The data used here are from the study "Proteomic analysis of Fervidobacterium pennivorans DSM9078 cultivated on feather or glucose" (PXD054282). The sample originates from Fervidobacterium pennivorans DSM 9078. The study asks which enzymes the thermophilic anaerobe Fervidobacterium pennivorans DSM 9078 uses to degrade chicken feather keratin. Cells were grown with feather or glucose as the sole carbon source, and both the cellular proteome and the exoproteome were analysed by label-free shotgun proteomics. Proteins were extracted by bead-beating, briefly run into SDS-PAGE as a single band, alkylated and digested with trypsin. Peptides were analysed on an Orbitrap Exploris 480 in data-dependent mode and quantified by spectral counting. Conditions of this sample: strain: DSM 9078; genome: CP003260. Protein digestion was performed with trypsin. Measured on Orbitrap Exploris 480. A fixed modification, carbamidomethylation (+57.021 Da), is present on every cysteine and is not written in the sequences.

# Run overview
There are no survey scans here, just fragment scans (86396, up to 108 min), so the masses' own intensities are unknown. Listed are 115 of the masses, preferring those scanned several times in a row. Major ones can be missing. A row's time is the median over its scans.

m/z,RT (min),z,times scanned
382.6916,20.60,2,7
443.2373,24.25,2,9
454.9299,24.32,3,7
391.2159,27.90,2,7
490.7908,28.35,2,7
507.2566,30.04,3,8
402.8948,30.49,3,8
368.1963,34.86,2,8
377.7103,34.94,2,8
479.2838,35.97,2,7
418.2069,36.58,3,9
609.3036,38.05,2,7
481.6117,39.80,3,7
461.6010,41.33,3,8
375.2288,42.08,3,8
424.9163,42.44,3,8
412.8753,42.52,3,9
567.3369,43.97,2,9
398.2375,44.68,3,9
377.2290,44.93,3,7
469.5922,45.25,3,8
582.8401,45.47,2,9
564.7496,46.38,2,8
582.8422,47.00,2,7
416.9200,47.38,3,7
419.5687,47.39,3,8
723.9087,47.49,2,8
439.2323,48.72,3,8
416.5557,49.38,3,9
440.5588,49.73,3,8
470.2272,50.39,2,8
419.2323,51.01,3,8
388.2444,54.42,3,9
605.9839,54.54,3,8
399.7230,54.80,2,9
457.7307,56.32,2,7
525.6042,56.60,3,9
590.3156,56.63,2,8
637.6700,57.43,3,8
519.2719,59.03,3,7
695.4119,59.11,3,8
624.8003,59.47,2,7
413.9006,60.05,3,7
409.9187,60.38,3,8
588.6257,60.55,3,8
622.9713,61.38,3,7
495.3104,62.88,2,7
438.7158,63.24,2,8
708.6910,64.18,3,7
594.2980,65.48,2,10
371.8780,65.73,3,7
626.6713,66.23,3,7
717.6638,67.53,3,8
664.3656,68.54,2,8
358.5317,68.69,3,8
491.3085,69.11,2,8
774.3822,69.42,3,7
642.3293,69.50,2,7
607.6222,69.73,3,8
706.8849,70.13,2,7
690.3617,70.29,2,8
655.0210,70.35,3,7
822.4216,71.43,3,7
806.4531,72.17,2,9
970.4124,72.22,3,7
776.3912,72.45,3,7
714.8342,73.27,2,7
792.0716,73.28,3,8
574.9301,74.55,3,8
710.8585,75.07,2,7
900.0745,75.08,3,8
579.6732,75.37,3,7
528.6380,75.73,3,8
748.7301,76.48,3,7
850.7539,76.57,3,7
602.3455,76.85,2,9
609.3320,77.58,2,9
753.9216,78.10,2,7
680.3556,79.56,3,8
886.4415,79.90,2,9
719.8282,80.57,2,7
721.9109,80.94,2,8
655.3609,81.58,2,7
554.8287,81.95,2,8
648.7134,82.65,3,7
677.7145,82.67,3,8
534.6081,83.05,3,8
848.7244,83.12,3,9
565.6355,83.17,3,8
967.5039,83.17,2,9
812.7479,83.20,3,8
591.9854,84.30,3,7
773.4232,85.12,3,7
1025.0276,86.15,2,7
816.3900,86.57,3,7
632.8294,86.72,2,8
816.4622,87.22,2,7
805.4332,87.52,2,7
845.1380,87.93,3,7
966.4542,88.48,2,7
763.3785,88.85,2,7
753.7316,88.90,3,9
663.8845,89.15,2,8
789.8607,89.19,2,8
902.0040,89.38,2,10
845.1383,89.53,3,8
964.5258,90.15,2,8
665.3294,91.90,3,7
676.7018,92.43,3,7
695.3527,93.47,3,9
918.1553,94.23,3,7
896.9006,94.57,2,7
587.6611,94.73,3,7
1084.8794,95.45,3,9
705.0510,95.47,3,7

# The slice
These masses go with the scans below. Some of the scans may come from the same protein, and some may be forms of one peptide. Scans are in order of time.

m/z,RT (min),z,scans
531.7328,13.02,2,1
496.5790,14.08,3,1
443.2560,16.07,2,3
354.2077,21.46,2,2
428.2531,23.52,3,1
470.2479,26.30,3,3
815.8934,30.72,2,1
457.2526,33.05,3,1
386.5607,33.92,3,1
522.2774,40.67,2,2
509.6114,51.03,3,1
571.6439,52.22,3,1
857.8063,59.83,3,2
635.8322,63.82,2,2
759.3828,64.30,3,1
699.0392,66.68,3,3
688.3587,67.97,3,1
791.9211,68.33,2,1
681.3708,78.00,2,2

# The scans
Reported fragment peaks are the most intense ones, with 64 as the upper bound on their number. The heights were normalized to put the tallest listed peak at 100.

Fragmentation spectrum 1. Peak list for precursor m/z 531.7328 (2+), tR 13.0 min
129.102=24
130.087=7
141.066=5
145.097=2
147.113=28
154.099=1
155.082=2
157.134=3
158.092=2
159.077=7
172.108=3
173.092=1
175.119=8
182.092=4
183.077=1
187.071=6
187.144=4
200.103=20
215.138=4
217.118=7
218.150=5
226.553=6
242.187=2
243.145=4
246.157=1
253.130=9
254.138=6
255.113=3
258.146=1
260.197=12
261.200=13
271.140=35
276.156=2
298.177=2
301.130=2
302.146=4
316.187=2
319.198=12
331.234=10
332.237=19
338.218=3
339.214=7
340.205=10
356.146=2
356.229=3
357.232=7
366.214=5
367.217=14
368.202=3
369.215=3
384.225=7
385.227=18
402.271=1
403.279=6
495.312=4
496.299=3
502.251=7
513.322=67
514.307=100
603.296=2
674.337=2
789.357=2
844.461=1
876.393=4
Peak assignments: 147.113 y1; 129.102 y1-H2O; 502.251 y4; 159.077 a2; 130.087 y1-NH3; 187.071 b2; 876.393 y8; 603.296 y5; 674.337 y6; 789.357 y7; 276.156 y2; 258.146 y2-H2O
Proposed peptides:
- GESDATPEEK, strong, 90%
From: DNA-directed RNA polymerase subunit beta (rpoB, H9UF09)

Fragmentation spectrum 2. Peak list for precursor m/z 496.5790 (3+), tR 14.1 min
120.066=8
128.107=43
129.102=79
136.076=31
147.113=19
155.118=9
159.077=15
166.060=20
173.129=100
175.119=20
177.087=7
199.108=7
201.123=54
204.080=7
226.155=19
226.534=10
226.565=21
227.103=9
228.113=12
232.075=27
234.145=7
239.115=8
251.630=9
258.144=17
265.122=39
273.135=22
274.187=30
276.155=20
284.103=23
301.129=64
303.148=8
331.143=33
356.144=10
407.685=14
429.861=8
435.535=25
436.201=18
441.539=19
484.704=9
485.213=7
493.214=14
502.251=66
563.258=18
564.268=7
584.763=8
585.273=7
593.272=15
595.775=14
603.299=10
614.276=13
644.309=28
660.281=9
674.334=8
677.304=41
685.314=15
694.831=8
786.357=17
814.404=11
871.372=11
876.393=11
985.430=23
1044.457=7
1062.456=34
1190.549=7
Against scan 1, the neutral mass is about 425.26 Da heavier. The peaks in common include scan 1's y1, y2, y4, y5, y6 and y8.
Peak assignments: 173.129 a2; 129.102 y1-H2O; 502.251 y4; 201.123 b2; 1062.456 y10; 644.309 y12²⁺; 276.155 y2; 147.113 y1; 258.144 y2-H2O; 595.775 y11²⁺; 614.276 int. PKGESD; 876.393 y8; 356.144 int. PEE; 603.299 y5; 251.630 y4²⁺; 674.334 y6; 694.831 y13²⁺; 1044.457 y10-H2O; 1190.549 y11
Proposed peptides:
- VTPKGESDATPEEK, very strong, 99%
From: DNA-directed RNA polymerase subunit beta (rpoB, H9UF09)

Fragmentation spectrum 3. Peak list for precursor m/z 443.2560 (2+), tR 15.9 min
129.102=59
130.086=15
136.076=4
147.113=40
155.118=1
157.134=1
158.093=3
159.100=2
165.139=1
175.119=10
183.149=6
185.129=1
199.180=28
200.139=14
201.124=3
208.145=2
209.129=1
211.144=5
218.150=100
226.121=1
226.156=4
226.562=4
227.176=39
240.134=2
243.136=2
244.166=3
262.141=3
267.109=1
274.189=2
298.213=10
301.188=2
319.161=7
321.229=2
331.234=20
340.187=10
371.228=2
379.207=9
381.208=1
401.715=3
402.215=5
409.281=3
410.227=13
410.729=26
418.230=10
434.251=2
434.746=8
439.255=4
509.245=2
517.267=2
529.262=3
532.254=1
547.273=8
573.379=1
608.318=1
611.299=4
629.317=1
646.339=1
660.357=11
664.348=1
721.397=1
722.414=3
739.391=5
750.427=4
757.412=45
Peak assignments: 129.102 y1-H2O; 757.412 y7; 147.113 y1; 130.086 y1-NH3; 660.357 y6; 418.230 y4; 340.187 int. PLE; 379.207 y7²⁺; 547.273 y5; 434.746 p-NH3²⁺; 319.161 y3; 226.156 b2; 439.255 int. PLEV; 529.262 y5-H2O; 262.141 y2; 434.251 p-H2O²⁺; 321.229 b3-H2O; 208.145 b2-H2O; 209.129 b2-NH3
Proposed peptides:
- KPLEVGDK, very strong, 99%
From: DNA-directed RNA polymerase subunit beta (rpoB, H9UF09)

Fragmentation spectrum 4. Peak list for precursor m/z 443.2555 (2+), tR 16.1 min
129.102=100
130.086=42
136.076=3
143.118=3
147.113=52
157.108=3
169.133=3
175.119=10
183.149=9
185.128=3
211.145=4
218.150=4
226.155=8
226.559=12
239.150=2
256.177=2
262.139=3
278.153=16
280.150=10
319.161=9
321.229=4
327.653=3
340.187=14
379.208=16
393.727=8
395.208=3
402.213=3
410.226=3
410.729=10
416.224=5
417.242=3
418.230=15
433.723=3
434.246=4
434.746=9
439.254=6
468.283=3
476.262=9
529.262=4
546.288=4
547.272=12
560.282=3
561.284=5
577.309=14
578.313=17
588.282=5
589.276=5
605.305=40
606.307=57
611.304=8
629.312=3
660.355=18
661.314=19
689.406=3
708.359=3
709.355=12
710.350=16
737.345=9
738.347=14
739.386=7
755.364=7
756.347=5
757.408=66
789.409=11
The same precursor as scan 3 and at about the same time. Recurring here: scan 3's y1, y2, y3, y4, y5, y6, y7 and y7²⁺.
Peak assignments: 129.102 y1-H2O; 757.408 y7; 147.113 y1; 130.086 y1-NH3; 660.355 y6; 379.208 y7²⁺; 418.230 y4; 340.187 int. PLE; 547.272 y5; 319.161 y3; 434.746 p-NH3²⁺; 611.304 int. PLEVGD; 226.155 b2; 439.254 int. PLEV; 434.246 p-H2O²⁺; 529.262 y5-H2O; 321.229 b3-H2O; 262.139 y2; 468.283 b4
Proposed peptides:
- KPLEVGDK, very strong, 99%
From: DNA-directed RNA polymerase subunit beta (rpoB, H9UF09)

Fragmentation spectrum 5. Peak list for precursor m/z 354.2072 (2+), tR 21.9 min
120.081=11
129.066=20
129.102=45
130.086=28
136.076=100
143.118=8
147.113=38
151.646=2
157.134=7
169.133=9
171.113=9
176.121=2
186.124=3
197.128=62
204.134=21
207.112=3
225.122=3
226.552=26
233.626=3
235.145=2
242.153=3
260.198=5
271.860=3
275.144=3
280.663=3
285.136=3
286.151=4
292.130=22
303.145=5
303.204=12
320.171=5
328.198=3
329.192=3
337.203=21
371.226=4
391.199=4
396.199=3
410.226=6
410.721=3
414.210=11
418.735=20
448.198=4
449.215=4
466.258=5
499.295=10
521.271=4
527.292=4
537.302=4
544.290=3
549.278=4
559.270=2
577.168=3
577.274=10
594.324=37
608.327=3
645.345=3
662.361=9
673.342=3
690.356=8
Peak assignments: 136.076 immonium Y; 129.102 y1-H2O; 147.113 y1; 594.324 y6; 130.086 y1-NH3; 292.130 int. GAY; 204.134 y2; 303.204 y3; 171.113 b2; 143.118 a2; 537.302 y5; 391.199 int. GAYV; 186.124 y2-H2O; 225.122 y4-NH3²⁺; 242.153 b3
Proposed peptides:
- IGAYVGK, very strong, 99%
From: DNA-directed RNA polymerase subunit beta (rpoB, H9UF09)

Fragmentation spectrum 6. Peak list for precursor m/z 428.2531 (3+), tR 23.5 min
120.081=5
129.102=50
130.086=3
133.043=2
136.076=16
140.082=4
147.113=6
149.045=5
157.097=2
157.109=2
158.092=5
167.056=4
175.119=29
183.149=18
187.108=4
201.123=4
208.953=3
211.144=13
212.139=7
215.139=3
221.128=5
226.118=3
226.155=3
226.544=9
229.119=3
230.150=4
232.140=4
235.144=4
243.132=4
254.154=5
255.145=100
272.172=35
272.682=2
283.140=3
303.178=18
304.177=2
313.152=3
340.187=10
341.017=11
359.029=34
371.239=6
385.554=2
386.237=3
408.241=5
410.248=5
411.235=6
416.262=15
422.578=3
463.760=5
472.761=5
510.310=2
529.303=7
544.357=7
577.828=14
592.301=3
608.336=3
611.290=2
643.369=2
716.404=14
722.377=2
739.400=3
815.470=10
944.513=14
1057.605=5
Relative to scan 3, the neutral mass is about 397.24 Da heavier. Shared peaks include scan 3's b2. Shifted by that mass: that scan's y1 to 544.357 (y5 here), y3 to 716.404 (y7 here), y4 to 815.470 (y8 here), y5 to 944.513 (y9 here), y6 to 1057.605 (y10 here).
Peak assignments: 175.119 y1; 303.178 y3; 416.262 y4; 944.513 y9; 716.404 y7; 577.828 y11²⁺; 815.470 y8; 340.187 int. PLE; 529.303 y10²⁺; 544.357 y5; 158.092 y1-NH3; 463.760 y9-H2O²⁺; 408.241 y8²⁺; 472.761 y9²⁺; 1057.605 y10; 232.140 y2; 422.578 p-NH3³⁺; 739.400 b7; 226.155 b2; 385.554 y11³⁺; 304.177 b6-NH3²⁺; 272.682 y5²⁺; 157.109 y1-H2O; 722.377 b7-NH3
Proposed peptides:
- KPLEVGDKLAGR, very strong, 99%
From: DNA-directed RNA polymerase subunit beta (rpoB, H9UF09)

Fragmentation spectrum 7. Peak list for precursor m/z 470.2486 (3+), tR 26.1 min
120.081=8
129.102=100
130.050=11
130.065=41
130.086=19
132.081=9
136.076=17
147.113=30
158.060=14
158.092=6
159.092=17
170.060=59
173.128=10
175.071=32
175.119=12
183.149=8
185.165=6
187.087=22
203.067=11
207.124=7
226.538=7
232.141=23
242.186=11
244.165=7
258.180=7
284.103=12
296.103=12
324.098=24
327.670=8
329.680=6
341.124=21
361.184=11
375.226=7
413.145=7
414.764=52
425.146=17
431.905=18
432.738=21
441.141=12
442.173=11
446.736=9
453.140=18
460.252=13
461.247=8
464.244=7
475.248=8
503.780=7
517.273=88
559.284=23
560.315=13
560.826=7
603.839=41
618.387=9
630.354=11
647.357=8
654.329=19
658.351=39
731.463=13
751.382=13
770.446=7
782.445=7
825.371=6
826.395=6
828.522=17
Peak assignments: 517.273 y5; 603.839 y11²⁺; 658.351 b6; 175.071 a2; 559.284 b5; 232.141 y2; 654.329 y6; 431.905 y12³⁺; 751.382 y7; 460.252 y4; 175.119 y1; 203.067 b2; 630.354 a6; 361.184 y3; 446.736 b8²⁺; 475.248 b9²⁺; 327.670 y6²⁺; 647.357 y12²⁺; 464.244 p-H2O³⁺; 503.780 y9²⁺; 329.680 b6²⁺; 158.092 y1-NH3
Proposed peptides:
- DSSLRVPHGVEGR, very strong, 99%
From: DNA-directed RNA polymerase subunit beta (rpoB, H9UF09)

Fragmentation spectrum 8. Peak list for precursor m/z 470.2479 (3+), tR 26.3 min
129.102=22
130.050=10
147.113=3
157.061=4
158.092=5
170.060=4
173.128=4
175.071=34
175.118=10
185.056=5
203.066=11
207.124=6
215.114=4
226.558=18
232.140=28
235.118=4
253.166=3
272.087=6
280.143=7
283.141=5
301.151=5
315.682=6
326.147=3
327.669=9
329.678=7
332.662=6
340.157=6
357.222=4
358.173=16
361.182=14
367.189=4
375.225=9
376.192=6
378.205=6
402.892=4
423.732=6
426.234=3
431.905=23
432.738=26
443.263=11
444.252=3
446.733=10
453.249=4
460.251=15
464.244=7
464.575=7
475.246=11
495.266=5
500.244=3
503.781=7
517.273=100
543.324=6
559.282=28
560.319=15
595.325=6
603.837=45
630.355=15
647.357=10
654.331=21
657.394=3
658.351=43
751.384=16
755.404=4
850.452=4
The same precursor as scan 7 and at about the same time. The peaks in common include that scan's y5, y6, y6²⁺, y7, y9²⁺, y11²⁺, y12²⁺ and y12³⁺.
Peak assignments: 517.273 y5; 603.837 y11²⁺; 658.351 b6; 175.071 a2; 559.282 b5; 232.140 y2; 431.905 y12³⁺; 654.331 y6; 751.384 y7; 560.319 y10²⁺; 630.355 a6; 460.251 y4; 361.182 y3; 475.246 b9²⁺; 203.066 b2; 446.733 b8²⁺; 647.357 y12²⁺; 175.118 y1; 327.669 y6²⁺; 503.781 y9²⁺; 464.575 p-NH3³⁺; 464.244 p-H2O³⁺; 280.143 b5²⁺; 329.678 b6²⁺; 376.192 y7²⁺; 272.087 b3-H2O; 207.124 int. PH-CO; 595.325 y11-NH3²⁺; 378.205 b7²⁺; 158.092 y1-NH3; 495.266 y9-NH3²⁺; 185.056 b2-H2O; 402.892 y11³⁺; 235.118 int. PH; 755.404 b7; 850.452 y8; 357.222 int. SLR; 215.114 y2-NH3; 367.189 y7-H2O²⁺; 500.244 y5-NH3; 444.252 int. SSLR
Proposed peptides:
- DSSLRVPHGVEGR, very strong, 99%
From: DNA-directed RNA polymerase subunit beta (rpoB, H9UF09)

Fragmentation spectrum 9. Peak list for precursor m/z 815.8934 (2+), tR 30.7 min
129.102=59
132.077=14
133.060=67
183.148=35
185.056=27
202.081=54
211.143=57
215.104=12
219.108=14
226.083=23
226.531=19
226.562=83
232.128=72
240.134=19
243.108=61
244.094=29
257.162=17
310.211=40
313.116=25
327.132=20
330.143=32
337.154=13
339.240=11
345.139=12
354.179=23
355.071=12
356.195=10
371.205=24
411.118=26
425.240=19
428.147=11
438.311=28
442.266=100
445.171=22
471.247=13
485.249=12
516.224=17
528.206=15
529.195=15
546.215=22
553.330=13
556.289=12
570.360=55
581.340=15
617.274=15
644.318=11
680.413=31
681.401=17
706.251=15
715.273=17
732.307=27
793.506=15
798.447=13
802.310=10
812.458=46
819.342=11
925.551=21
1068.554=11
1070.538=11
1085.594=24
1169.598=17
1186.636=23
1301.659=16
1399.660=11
Peak assignments: 442.266 y4; 232.128 y2; 133.060 y1; 243.108 int. NQ; 211.143 int. PI; 570.360 y5; 202.081 b2; 812.458 y7; 310.211 int. PIV; 330.143 b3; 244.094 int. QD; 438.311 int. KPIV; 185.056 b2-NH3; 313.116 b3-NH3; 371.205 int. NQK; 1085.594 y9; 1186.636 y10; 445.171 b4; 546.215 b5; 925.551 y8; 327.132 int. QDT-H2O; 425.240 y4-NH3; 257.162 int. QK; 1169.598 y10-NH3; 516.224 int. CINQ; 681.401 y6-NH3; 1301.659 y11; 706.251 b6; 529.195 b5-NH3; 528.206 b5-H2O; 553.330 y5-NH3; 215.104 y2-NH3; 345.139 int. QDT; 339.240 int. KPI; 1068.554 y9-NH3; 1399.660 b12; 428.147 b4-NH3; 819.342 b7; 356.195 int. INQ; 802.310 b7-NH3
Proposed peptides:
- SNQDTCINQKPIVN, very strong, 99%
From: DNA-directed RNA polymerase subunit beta (rpoB, H9UF09)

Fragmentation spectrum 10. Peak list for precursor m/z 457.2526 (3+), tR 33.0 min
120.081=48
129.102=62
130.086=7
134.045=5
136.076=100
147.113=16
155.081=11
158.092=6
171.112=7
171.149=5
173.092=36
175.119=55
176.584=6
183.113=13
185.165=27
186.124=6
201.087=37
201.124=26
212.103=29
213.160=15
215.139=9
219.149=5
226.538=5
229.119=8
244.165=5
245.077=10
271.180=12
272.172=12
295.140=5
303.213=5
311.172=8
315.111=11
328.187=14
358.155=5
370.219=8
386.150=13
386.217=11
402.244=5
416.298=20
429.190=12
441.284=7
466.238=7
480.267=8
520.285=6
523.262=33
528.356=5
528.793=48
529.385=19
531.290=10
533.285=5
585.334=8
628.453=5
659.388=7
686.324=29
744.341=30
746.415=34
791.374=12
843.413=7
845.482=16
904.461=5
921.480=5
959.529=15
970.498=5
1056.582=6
Peak assignments: 175.119 y1; 528.793 y9²⁺; 201.087 b2; 173.092 a2; 746.415 y6; 845.482 y7; 959.529 y8; 271.180 y2-NH3; 531.290 y4; 480.267 y8²⁺; 311.172 int. PNV; 585.334 y10²⁺; 659.388 y5; 158.092 y1-NH3; 1056.582 y9; 520.285 y9-NH3²⁺; 402.244 y3
Proposed peptides:
- AEIPNVSKENLR, very strong, 99%
From: DNA-directed RNA polymerase subunit beta (rpoB, H9UF09)

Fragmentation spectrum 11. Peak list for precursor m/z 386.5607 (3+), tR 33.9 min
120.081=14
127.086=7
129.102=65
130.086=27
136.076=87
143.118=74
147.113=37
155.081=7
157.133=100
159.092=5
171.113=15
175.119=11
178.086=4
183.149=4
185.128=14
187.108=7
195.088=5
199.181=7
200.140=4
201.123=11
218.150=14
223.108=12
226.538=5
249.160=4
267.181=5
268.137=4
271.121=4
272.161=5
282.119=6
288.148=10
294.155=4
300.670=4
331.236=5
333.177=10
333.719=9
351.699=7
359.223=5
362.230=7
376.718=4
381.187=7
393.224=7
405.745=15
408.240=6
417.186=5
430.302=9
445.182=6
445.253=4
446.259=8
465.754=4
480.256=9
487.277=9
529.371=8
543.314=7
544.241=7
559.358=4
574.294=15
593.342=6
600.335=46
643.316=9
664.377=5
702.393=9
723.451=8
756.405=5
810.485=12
Peak assignments: 157.133 a2; 136.076 immonium Y; 129.102 y1-H2O; 147.113 y1; 130.086 y1-NH3; 405.745 y8²⁺; 218.150 y2; 185.128 b2; 810.485 y8; 201.123 y2-NH3; 333.719 y6²⁺; 430.302 y4; 487.277 y9²⁺; 529.371 y5; 723.451 y7; 381.187 int. SGHV; 362.230 y7²⁺; 393.224 int. GHVV; 282.119 int. SGH; 445.182 int. YSGH; 331.236 y3; 195.088 int. GH; 294.155 int. GHV; 200.140 y2-H2O
Proposed peptides:
- AIYSGHVVLAK, very strong, 99%
From: DNA-directed RNA polymerase subunit beta (rpoB, H9UF09)

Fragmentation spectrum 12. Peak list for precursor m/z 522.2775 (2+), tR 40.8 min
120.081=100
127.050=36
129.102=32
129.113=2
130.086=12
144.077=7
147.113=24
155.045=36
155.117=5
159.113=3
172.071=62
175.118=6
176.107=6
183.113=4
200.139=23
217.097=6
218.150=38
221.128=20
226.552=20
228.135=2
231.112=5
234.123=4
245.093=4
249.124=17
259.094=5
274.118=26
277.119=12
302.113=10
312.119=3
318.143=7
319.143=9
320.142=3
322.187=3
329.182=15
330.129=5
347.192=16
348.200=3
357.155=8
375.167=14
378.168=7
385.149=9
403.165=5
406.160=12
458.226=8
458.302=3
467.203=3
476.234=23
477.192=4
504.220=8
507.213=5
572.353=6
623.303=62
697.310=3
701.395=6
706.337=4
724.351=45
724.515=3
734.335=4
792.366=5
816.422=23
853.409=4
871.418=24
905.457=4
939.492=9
Peak assignments: 200.139 a2; 816.422 y7; 175.118 y1; 572.353 y5; 701.395 y6; 129.113 immonium R; 228.135 b2
Proposed peptides:
- NLDENGIIR, strong, 90%
From: DNA-directed RNA polymerase subunit beta (rpoB, H9UF09)
Looks chimeric with: GNFTFEEAK (2+, m/z 521.75): 147.113 y1; 172.071 b2; 218.150 y2; 319.143 b3; 347.192 y3; 476.234 y4; 623.303 y5; 724.351 y6; 871.418 y7

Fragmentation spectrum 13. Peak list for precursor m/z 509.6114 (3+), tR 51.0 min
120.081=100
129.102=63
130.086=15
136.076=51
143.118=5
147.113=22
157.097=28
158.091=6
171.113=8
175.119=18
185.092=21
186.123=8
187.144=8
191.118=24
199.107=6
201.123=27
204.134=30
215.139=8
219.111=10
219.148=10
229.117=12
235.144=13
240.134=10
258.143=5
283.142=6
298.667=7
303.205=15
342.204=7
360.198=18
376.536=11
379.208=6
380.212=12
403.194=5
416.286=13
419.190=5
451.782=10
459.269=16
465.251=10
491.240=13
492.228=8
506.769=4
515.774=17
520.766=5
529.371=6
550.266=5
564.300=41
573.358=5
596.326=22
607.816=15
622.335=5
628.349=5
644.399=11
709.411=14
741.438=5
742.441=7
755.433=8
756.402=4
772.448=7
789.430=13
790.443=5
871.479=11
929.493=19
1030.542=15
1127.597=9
Peak assignments: 120.081 b2-H2O²⁺; 129.102 y1-H2O; 136.076 immonium Y; 204.134 y2; 147.113 y1; 303.205 y3; 130.086 y1-NH3; 416.286 y4; 644.399 y6; 240.134 b2-NH3; 755.433 y7-NH3; 186.123 y2-H2O; 342.204 int. DIL; 529.371 y5; 550.266 b4-NH3; 403.194 b3-NH3
Proposed peptides:
- QKYFTSQDILVGK, very strong, 99%
From: DNA-directed RNA polymerase subunit beta (rpoB, H9UF09)

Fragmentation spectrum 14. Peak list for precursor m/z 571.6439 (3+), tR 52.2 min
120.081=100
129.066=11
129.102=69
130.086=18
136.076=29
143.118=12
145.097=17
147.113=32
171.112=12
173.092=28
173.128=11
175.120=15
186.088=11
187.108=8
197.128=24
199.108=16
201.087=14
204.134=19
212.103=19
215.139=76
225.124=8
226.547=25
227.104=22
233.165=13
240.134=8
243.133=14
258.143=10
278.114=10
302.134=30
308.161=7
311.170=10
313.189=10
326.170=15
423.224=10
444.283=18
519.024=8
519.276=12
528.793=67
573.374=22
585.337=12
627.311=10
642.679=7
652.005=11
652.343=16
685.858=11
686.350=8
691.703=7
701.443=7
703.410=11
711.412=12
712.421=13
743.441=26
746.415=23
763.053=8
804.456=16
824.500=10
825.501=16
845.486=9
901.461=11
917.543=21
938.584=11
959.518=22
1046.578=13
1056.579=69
Relative to scan 10, this peptide measures about 343.17 Da heavier. The peaks in common include that scan's y1, y6, y7, y8, y9, y9²⁺ and y10²⁺.
Peak assignments: 215.139 a2; 1056.579 y9; 528.793 y9²⁺; 302.134 int. TAE; 746.415 y6; 959.518 y8; 326.170 b3-H2O; 175.120 y1; 243.133 b2; 585.337 y10²⁺; 311.170 int. PNV; 845.486 y7; 225.124 b2-H2O
Proposed peptides:
- EITAEIPNVSKENLR, very strong, 99%
From: DNA-directed RNA polymerase subunit beta (rpoB, H9UF09)

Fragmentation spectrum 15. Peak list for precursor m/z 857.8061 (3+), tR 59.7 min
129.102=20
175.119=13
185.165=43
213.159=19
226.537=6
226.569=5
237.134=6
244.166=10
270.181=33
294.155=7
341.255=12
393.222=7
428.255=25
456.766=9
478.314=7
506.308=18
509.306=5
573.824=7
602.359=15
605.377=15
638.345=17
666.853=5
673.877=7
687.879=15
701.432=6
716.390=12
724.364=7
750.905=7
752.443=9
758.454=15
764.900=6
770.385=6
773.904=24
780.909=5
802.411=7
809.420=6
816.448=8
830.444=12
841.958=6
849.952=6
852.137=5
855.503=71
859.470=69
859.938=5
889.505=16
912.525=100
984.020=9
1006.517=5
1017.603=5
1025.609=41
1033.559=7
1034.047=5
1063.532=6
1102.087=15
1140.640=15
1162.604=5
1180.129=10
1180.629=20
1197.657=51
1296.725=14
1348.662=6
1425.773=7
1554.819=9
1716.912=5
Peak assignments: 912.525 y9; 855.503 y8; 1197.657 y12; 185.165 a2; 1025.609 y10; 270.181 b3; 428.255 y8²⁺; 773.904 b14²⁺; 1180.629 y12-NH3; 213.159 b2; 506.308 b5; 638.345 b11²⁺; 889.505 b8; 605.377 b6; 1102.087 y20²⁺; 602.359 y5; 687.879 b12²⁺; 758.454 y7; 1140.640 y11; 1296.725 y13; 175.119 y1; 716.390 b13²⁺; 830.444 b15²⁺; 1180.129 y22²⁺; 752.443 b7; 984.020 y18²⁺; 1554.819 y15; 456.766 y9²⁺; 294.155 int. GVH; 573.824 b10²⁺; 1425.773 y14; 393.222 int. GVHV; 478.314 a5; 1033.559 y19²⁺; 701.432 y6; 849.952 b16-H2O²⁺; 237.134 int. VH; 841.958 y16²⁺; 764.900 b14-H2O²⁺; 852.137 p-NH3³⁺; 509.306 b9²⁺; 1716.912 b16; 1017.603 b9
Proposed peptides:
- VIGVHVFHKEEVGDLGPGVNTLVR, very strong, 99%
From: DNA-directed RNA polymerase subunit beta (rpoB, H9UF09)

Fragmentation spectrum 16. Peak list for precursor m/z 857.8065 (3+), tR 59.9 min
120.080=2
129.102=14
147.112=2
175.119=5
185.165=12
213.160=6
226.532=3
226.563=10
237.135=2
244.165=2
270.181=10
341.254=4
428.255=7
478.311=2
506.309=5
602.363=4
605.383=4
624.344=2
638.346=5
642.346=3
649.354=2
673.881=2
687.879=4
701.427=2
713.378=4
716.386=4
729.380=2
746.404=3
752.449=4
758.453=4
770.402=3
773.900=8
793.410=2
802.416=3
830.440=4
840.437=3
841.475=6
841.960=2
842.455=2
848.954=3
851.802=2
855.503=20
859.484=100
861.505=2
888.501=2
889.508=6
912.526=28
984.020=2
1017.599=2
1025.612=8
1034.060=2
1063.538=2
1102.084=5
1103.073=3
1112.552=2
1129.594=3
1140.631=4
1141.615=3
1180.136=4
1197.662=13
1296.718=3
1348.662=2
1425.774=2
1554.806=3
Same precursor as scan 15 and at about the same time. Shared peaks include that scan's y12, y13, y14, y15, y16²⁺, y18²⁺, y20²⁺ and y22²⁺.
Peak assignments: 912.526 y9; 855.503 y8; 1197.662 y12; 185.165 a2; 270.181 b3; 1025.612 y10; 773.900 b14²⁺; 428.255 y8²⁺; 889.508 b8; 213.160 b2; 638.346 b11²⁺; 506.309 b5; 1102.084 y20²⁺; 175.119 y1; 716.386 b13²⁺; 602.363 y5; 758.453 y7; 1140.631 y11; 605.383 b6; 830.440 b15²⁺; 713.378 y14²⁺; 752.449 b7; 687.879 b12²⁺; 1180.136 y22²⁺; 1296.718 y13; 1554.806 y15; 1129.594 b10-NH3; 1425.774 y14; 120.080 immonium F; 701.427 y6; 842.455 y16²⁺+i; 984.020 y18²⁺; 851.802 p-H2O³⁺; 1017.599 b9; 478.311 a5; 841.960 y16²⁺; 861.505 a8; 237.135 int. VH
Proposed peptides:
- VIGVHVFHKEEVGDLGPGVNTLVR, very strong, 99%
From: DNA-directed RNA polymerase subunit beta (rpoB, H9UF09)

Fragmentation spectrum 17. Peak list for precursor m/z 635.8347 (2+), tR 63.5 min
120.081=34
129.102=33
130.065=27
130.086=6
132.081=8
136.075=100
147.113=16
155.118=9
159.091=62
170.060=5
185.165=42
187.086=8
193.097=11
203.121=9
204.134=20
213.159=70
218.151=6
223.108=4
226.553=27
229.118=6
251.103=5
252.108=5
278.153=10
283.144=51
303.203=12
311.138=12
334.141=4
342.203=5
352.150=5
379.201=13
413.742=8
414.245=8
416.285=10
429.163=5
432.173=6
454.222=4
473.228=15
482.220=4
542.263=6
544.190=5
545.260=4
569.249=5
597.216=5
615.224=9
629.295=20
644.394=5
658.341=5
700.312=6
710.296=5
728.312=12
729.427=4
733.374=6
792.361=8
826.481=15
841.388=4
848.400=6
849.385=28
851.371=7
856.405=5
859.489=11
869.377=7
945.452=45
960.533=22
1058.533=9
Compared with scan 13, this peptide measures about 256.16 Da lighter. The peaks in common include scan 13's y1, y2, y3, y4 and y6.
Peak assignments: 136.075 immonium Y; 283.144 a2; 120.081 immonium F; 129.102 y1-H2O; 960.533 y9; 204.134 y2; 147.113 y1; 303.203 y3; 311.138 b2; 859.489 y8; 416.285 y4; 130.086 y1-NH3; 432.173 int. TSQD; 644.394 y6; 342.203 int. DIL
Proposed peptides:
- YFTSQDILVGK, very strong, 99%
From: DNA-directed RNA polymerase subunit beta (rpoB, H9UF09)
Looks chimeric with: VMNHSWGGWGYSYTMK (3+, m/z 635.28): 278.153 y2; 379.201 y3; 482.220 b4; 542.263 y4; 569.249 b5; 629.295 y5; 792.361 y6; 849.385 y7

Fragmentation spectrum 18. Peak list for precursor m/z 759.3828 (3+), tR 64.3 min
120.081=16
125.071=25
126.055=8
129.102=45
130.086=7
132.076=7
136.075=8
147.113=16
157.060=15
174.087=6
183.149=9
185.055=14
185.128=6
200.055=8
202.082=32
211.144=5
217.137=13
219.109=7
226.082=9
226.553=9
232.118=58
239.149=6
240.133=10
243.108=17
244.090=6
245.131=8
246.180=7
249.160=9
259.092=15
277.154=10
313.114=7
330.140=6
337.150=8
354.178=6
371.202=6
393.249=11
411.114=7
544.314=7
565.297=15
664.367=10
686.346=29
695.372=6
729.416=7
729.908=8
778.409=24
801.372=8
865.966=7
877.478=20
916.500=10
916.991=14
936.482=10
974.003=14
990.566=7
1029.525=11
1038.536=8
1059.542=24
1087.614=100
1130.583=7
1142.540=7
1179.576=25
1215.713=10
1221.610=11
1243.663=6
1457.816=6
Compared with scan 9, this peptide measures about 645.35 Da heavier. Shared peaks include that scan's b2 and b3. Moved by the same mass: scan 9's y1 to 778.409 (y7 here), y2 to 877.478 (y8 here), y4 to 1087.614 (y10 here), y5 to 1215.713 (y11 here), y7 to 1457.816 (y13 here).
Peak assignments: 1087.614 y10; 129.102 y1-H2O; 202.082 b2; 778.409 y7; 877.478 y8; 243.108 int. NQ; 147.113 y1; 120.081 immonium F; 565.297 y5; 185.055 b2-NH3; 974.003 y17²⁺; 1029.525 y18-NH3²⁺; 393.249 y3; 1215.713 y11; 664.367 y6; 183.149 int. PI-CO; 313.114 b3-NH3; 729.416 y13²⁺; 130.086 y1-NH3; 990.566 y9; 865.966 y15²⁺; 246.180 y2; 544.314 y10²⁺; 244.090 int. QD; 174.087 a2; 371.202 int. NQK; 1457.816 y13; 330.140 b3; 211.144 int. PI
Proposed peptides:
- SNQDTCINQKPIVNVGDFVK, very strong, 99%
From: DNA-directed RNA polymerase subunit beta (rpoB, H9UF09)

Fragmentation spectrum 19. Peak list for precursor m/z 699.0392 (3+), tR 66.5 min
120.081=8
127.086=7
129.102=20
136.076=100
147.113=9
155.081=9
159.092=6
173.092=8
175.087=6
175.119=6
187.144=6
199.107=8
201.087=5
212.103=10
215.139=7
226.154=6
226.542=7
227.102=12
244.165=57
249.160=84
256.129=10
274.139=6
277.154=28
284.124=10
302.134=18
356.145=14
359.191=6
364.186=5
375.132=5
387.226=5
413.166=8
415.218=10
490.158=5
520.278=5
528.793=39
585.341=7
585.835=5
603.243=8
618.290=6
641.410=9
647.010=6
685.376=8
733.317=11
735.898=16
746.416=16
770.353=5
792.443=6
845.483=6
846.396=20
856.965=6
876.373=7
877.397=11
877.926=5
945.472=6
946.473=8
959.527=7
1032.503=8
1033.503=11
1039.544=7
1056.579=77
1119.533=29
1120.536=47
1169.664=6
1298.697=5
Relative to scan 14, the neutral mass is about 382.19 Da heavier. Recurring here: scan 14's y1, y6, y7, y8, y9, y9²⁺ and y10²⁺.
Peak assignments: 1056.579 y9; 528.793 y9²⁺; 129.102 a2; 302.134 int. TAE; 746.416 y6; 735.898 y13²⁺; 356.145 int. PEE; 284.124 int. GPE; 415.218 int. EITA; 685.376 y12²⁺; 413.166 int. GPEE; 959.527 y8; 585.341 y10²⁺; 845.483 y7; 647.010 y17³⁺; 792.443 y14²⁺; 856.965 y15²⁺; 1169.664 y10; 226.154 a3; 175.119 y1; 1298.697 y11; 520.278 y9-NH3²⁺
Proposed peptides:
- VGPEEITAEIPNVSKENLR, very strong, 99%
From: DNA-directed RNA polymerase subunit beta (rpoB, H9UF09)

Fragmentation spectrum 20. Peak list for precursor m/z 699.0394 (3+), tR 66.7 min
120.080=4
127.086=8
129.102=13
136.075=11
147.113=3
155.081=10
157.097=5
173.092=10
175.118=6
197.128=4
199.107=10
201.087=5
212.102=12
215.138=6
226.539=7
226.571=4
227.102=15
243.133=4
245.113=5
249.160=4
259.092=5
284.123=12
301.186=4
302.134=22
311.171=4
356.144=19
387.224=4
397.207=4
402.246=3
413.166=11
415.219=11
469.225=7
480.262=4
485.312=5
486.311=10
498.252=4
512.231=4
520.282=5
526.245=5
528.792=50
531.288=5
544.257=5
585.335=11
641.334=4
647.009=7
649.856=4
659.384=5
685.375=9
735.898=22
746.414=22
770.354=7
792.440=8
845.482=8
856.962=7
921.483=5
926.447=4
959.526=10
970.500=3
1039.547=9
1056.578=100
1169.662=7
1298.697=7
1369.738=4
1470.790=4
Same precursor as scan 19 and at about the same time. Shared peaks include that scan's y10, y10²⁺, y11, y12²⁺, y13²⁺, y14²⁺, y15²⁺ and y17³⁺.
Peak assignments: 1056.578 y9; 528.792 y9²⁺; 735.898 y13²⁺; 746.414 y6; 302.134 int. TAE; 356.144 int. PEE; 227.102 int. PE; 129.102 a2; 284.123 int. GPE; 212.102 int. PN; 585.335 y10²⁺; 415.219 int. EITA; 413.166 int. GPEE; 173.092 int. TA; 155.081 int. GP; 959.526 y8; 199.107 int. PE-CO; 685.375 y12²⁺; 792.440 y14²⁺; 845.482 y7; 127.086 int. GP-CO; 647.009 y17³⁺; 856.962 y15²⁺; 1169.662 y10; 1298.697 y11; 469.225 int. PEEI; 215.138 int. IT; 175.118 y1; 201.087 int. AE; 531.288 y4; 659.384 y5; 259.092 int. EE; 520.282 y9-NH3²⁺; 157.097 b2; 921.483 y16²⁺; 480.262 y8²⁺; 512.231 b5; 1369.738 y12; 197.128 int. IT-H2O; 649.856 y11²⁺; 1470.790 y13; 926.447 b9; 311.171 int. PNV; 243.133 int. EI; 402.246 y3
Proposed peptides:
- VGPEEITAEIPNVSKENLR, very strong, 99%
From: DNA-directed RNA polymerase subunit beta (rpoB, H9UF09)

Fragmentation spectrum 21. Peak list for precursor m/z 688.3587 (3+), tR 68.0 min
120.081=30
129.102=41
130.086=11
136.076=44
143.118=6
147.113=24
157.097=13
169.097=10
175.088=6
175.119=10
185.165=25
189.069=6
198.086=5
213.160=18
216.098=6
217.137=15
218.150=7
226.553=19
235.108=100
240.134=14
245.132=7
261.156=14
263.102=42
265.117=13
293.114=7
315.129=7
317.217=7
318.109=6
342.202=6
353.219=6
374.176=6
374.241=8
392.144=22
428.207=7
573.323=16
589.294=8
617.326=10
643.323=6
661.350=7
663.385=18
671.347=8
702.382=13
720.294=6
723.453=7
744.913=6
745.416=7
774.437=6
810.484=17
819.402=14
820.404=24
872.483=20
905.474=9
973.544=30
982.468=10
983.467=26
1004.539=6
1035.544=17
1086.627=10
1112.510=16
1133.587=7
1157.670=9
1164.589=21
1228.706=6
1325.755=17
Compared with scan 11, the neutral mass is about 905.39 Da heavier. The peaks in common include scan 11's y1, y2, y7 and y8.
Peak assignments: 136.076 immonium Y; 129.102 a2; 973.544 y9; 147.113 y1; 663.385 y13²⁺; 1325.755 y13; 810.484 y8; 240.134 b3-H2O; 157.097 b2; 130.086 y1-NH3; 1086.627 y10; 1157.670 y11; 218.150 y2; 723.453 y7; 745.416 y14²⁺+i; 744.913 y14²⁺; 1228.706 y12; 216.098 int. GTG; 720.294 b7-H2O; 318.109 int. GME; 353.219 int. PAAI; 198.086 int. GTG-H2O
Proposed peptides:
- VGTGMEYPAAIYSGHVVLAK, very strong, 99%
From: DNA-directed RNA polymerase subunit beta (rpoB, H9UF09)

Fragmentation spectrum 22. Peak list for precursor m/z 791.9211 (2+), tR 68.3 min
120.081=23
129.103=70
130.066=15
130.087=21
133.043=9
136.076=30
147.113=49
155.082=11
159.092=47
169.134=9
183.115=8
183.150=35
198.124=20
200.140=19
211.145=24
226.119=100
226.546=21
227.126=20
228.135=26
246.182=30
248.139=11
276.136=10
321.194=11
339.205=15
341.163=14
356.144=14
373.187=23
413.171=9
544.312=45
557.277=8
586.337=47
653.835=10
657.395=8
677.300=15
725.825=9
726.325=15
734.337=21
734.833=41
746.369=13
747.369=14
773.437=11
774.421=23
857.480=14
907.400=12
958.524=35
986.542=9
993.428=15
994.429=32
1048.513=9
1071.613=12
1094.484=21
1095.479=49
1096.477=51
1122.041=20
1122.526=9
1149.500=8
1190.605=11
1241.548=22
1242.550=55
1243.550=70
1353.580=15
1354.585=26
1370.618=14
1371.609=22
Compared with scan 20, the neutral mass is about 512.27 Da lighter. Moved by the same mass: that scan's y5 to 147.113 (y1 here), y9 to 544.312 (y5 here), y10 to 657.395 (y6 here), y12 to 857.480 (y8 here), y13 to 958.524 (y9 here).
Peak assignments: 129.103 a2; 147.113 y1; 544.312 y5; 958.524 y9; 130.087 y1-NH3; 857.480 y8; 1071.613 y10; 657.395 y6
Proposed peptides:
- VGPEEITAEIPNVSK, strong, 90%
From: DNA-directed RNA polymerase subunit beta (rpoB, H9UF09)
Looks chimeric with: LPQFTSCCPGWVK (2+, m/z 790.37): 211.145 b2; 246.182 y2; 339.205 b3; 586.337 y5; 746.369 y6; 993.428 y8; 1094.484 y9; 1241.548 y10

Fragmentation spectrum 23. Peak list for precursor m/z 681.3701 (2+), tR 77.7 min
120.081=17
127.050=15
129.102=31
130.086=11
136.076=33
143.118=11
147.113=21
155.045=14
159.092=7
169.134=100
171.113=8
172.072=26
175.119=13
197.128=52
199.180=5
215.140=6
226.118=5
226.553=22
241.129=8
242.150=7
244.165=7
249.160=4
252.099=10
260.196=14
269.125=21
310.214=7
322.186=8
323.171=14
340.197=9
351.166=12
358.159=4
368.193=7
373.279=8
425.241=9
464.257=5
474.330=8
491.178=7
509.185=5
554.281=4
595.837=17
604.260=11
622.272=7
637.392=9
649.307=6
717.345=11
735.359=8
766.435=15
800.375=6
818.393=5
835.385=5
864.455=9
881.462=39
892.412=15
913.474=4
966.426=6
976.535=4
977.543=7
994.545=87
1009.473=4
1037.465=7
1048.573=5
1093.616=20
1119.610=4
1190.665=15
Peak assignments: 169.134 int. PV-CO; 994.545 y8; 197.128 int. PV; 881.462 y7; 136.076 immonium Y; 129.102 y1-H2O; 172.072 b2; 269.125 b3; 147.113 y1; 1093.616 y9; 595.837 y10²⁺; 766.435 y6; 1190.665 y10; 155.045 b2-NH3; 260.196 y2; 351.166 b4-NH3; 717.345 int. PVLDEY; 130.086 y1-NH3; 252.099 b3-NH3; 340.197 a4; 425.241 int. PVLD; 637.392 y5; 474.330 y4; 241.129 a3; 373.279 y3; 368.193 b4; 310.214 int. PVL; 215.140 int. TL; 509.185 int. DEYT; 358.159 int. LDE; 976.535 y8-H2O; 554.281 int. PVLDE
Proposed peptides:
- GNPVLDEYTLLK, very strong, 99%
From: DNA-directed RNA polymerase subunit beta (rpoB, H9UF09)
Looks chimeric with: AVAAAINYDALIR (2+, m/z 680.88): 171.113 b2; 175.119 y1; 242.150 b3; 864.455 y7; 977.543 y8; 1048.573 y9; 1119.610 y10

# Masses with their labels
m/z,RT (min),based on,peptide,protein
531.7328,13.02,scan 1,GESDATPEEK,rpoB
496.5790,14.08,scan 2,VTPKGESDATPEEK,rpoB
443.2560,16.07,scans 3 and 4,KPLEVGDK,rpoB
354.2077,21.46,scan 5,IGAYVGK,rpoB
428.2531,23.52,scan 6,KPLEVGDKLAGR,rpoB
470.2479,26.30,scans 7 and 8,DSSLRVPHGVEGR,rpoB
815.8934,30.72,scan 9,SNQDTCINQKPIVN,rpoB
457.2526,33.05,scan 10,AEIPNVSKENLR,rpoB
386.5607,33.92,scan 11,AIYSGHVVLAK,rpoB
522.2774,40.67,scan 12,NLDENGIIR,rpoB
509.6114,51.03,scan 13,QKYFTSQDILVGK,rpoB
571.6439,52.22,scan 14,EITAEIPNVSKENLR,rpoB
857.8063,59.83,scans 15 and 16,VIGVHVFHKEEVGDLGPGVNTLVR,rpoB
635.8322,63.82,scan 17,YFTSQDILVGK,rpoB
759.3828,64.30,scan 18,SNQDTCINQKPIVNVGDFVK,rpoB
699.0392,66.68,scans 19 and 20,VGPEEITAEIPNVSKENLR,rpoB
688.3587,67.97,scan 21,VGTGMEYPAAIYSGHVVLAK,rpoB
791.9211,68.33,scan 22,VGPEEITAEIPNVSK,rpoB
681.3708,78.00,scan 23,GNPVLDEYTLLK,rpoB

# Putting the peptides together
- Scans 1, 2, 3, 4, 5, 6, 7, 8, 9, 10, 11, 12, 13, 14, 15, 16, 17, 18, 19, 20, 21, 22 and 23: 19 peptides of DNA-directed RNA polymerase subunit beta (rpoB, H9UF09). These scans cover residues 662-681, 711-722, 726-745, 812-873, 888-924 and 931-942 of its 1182 residues.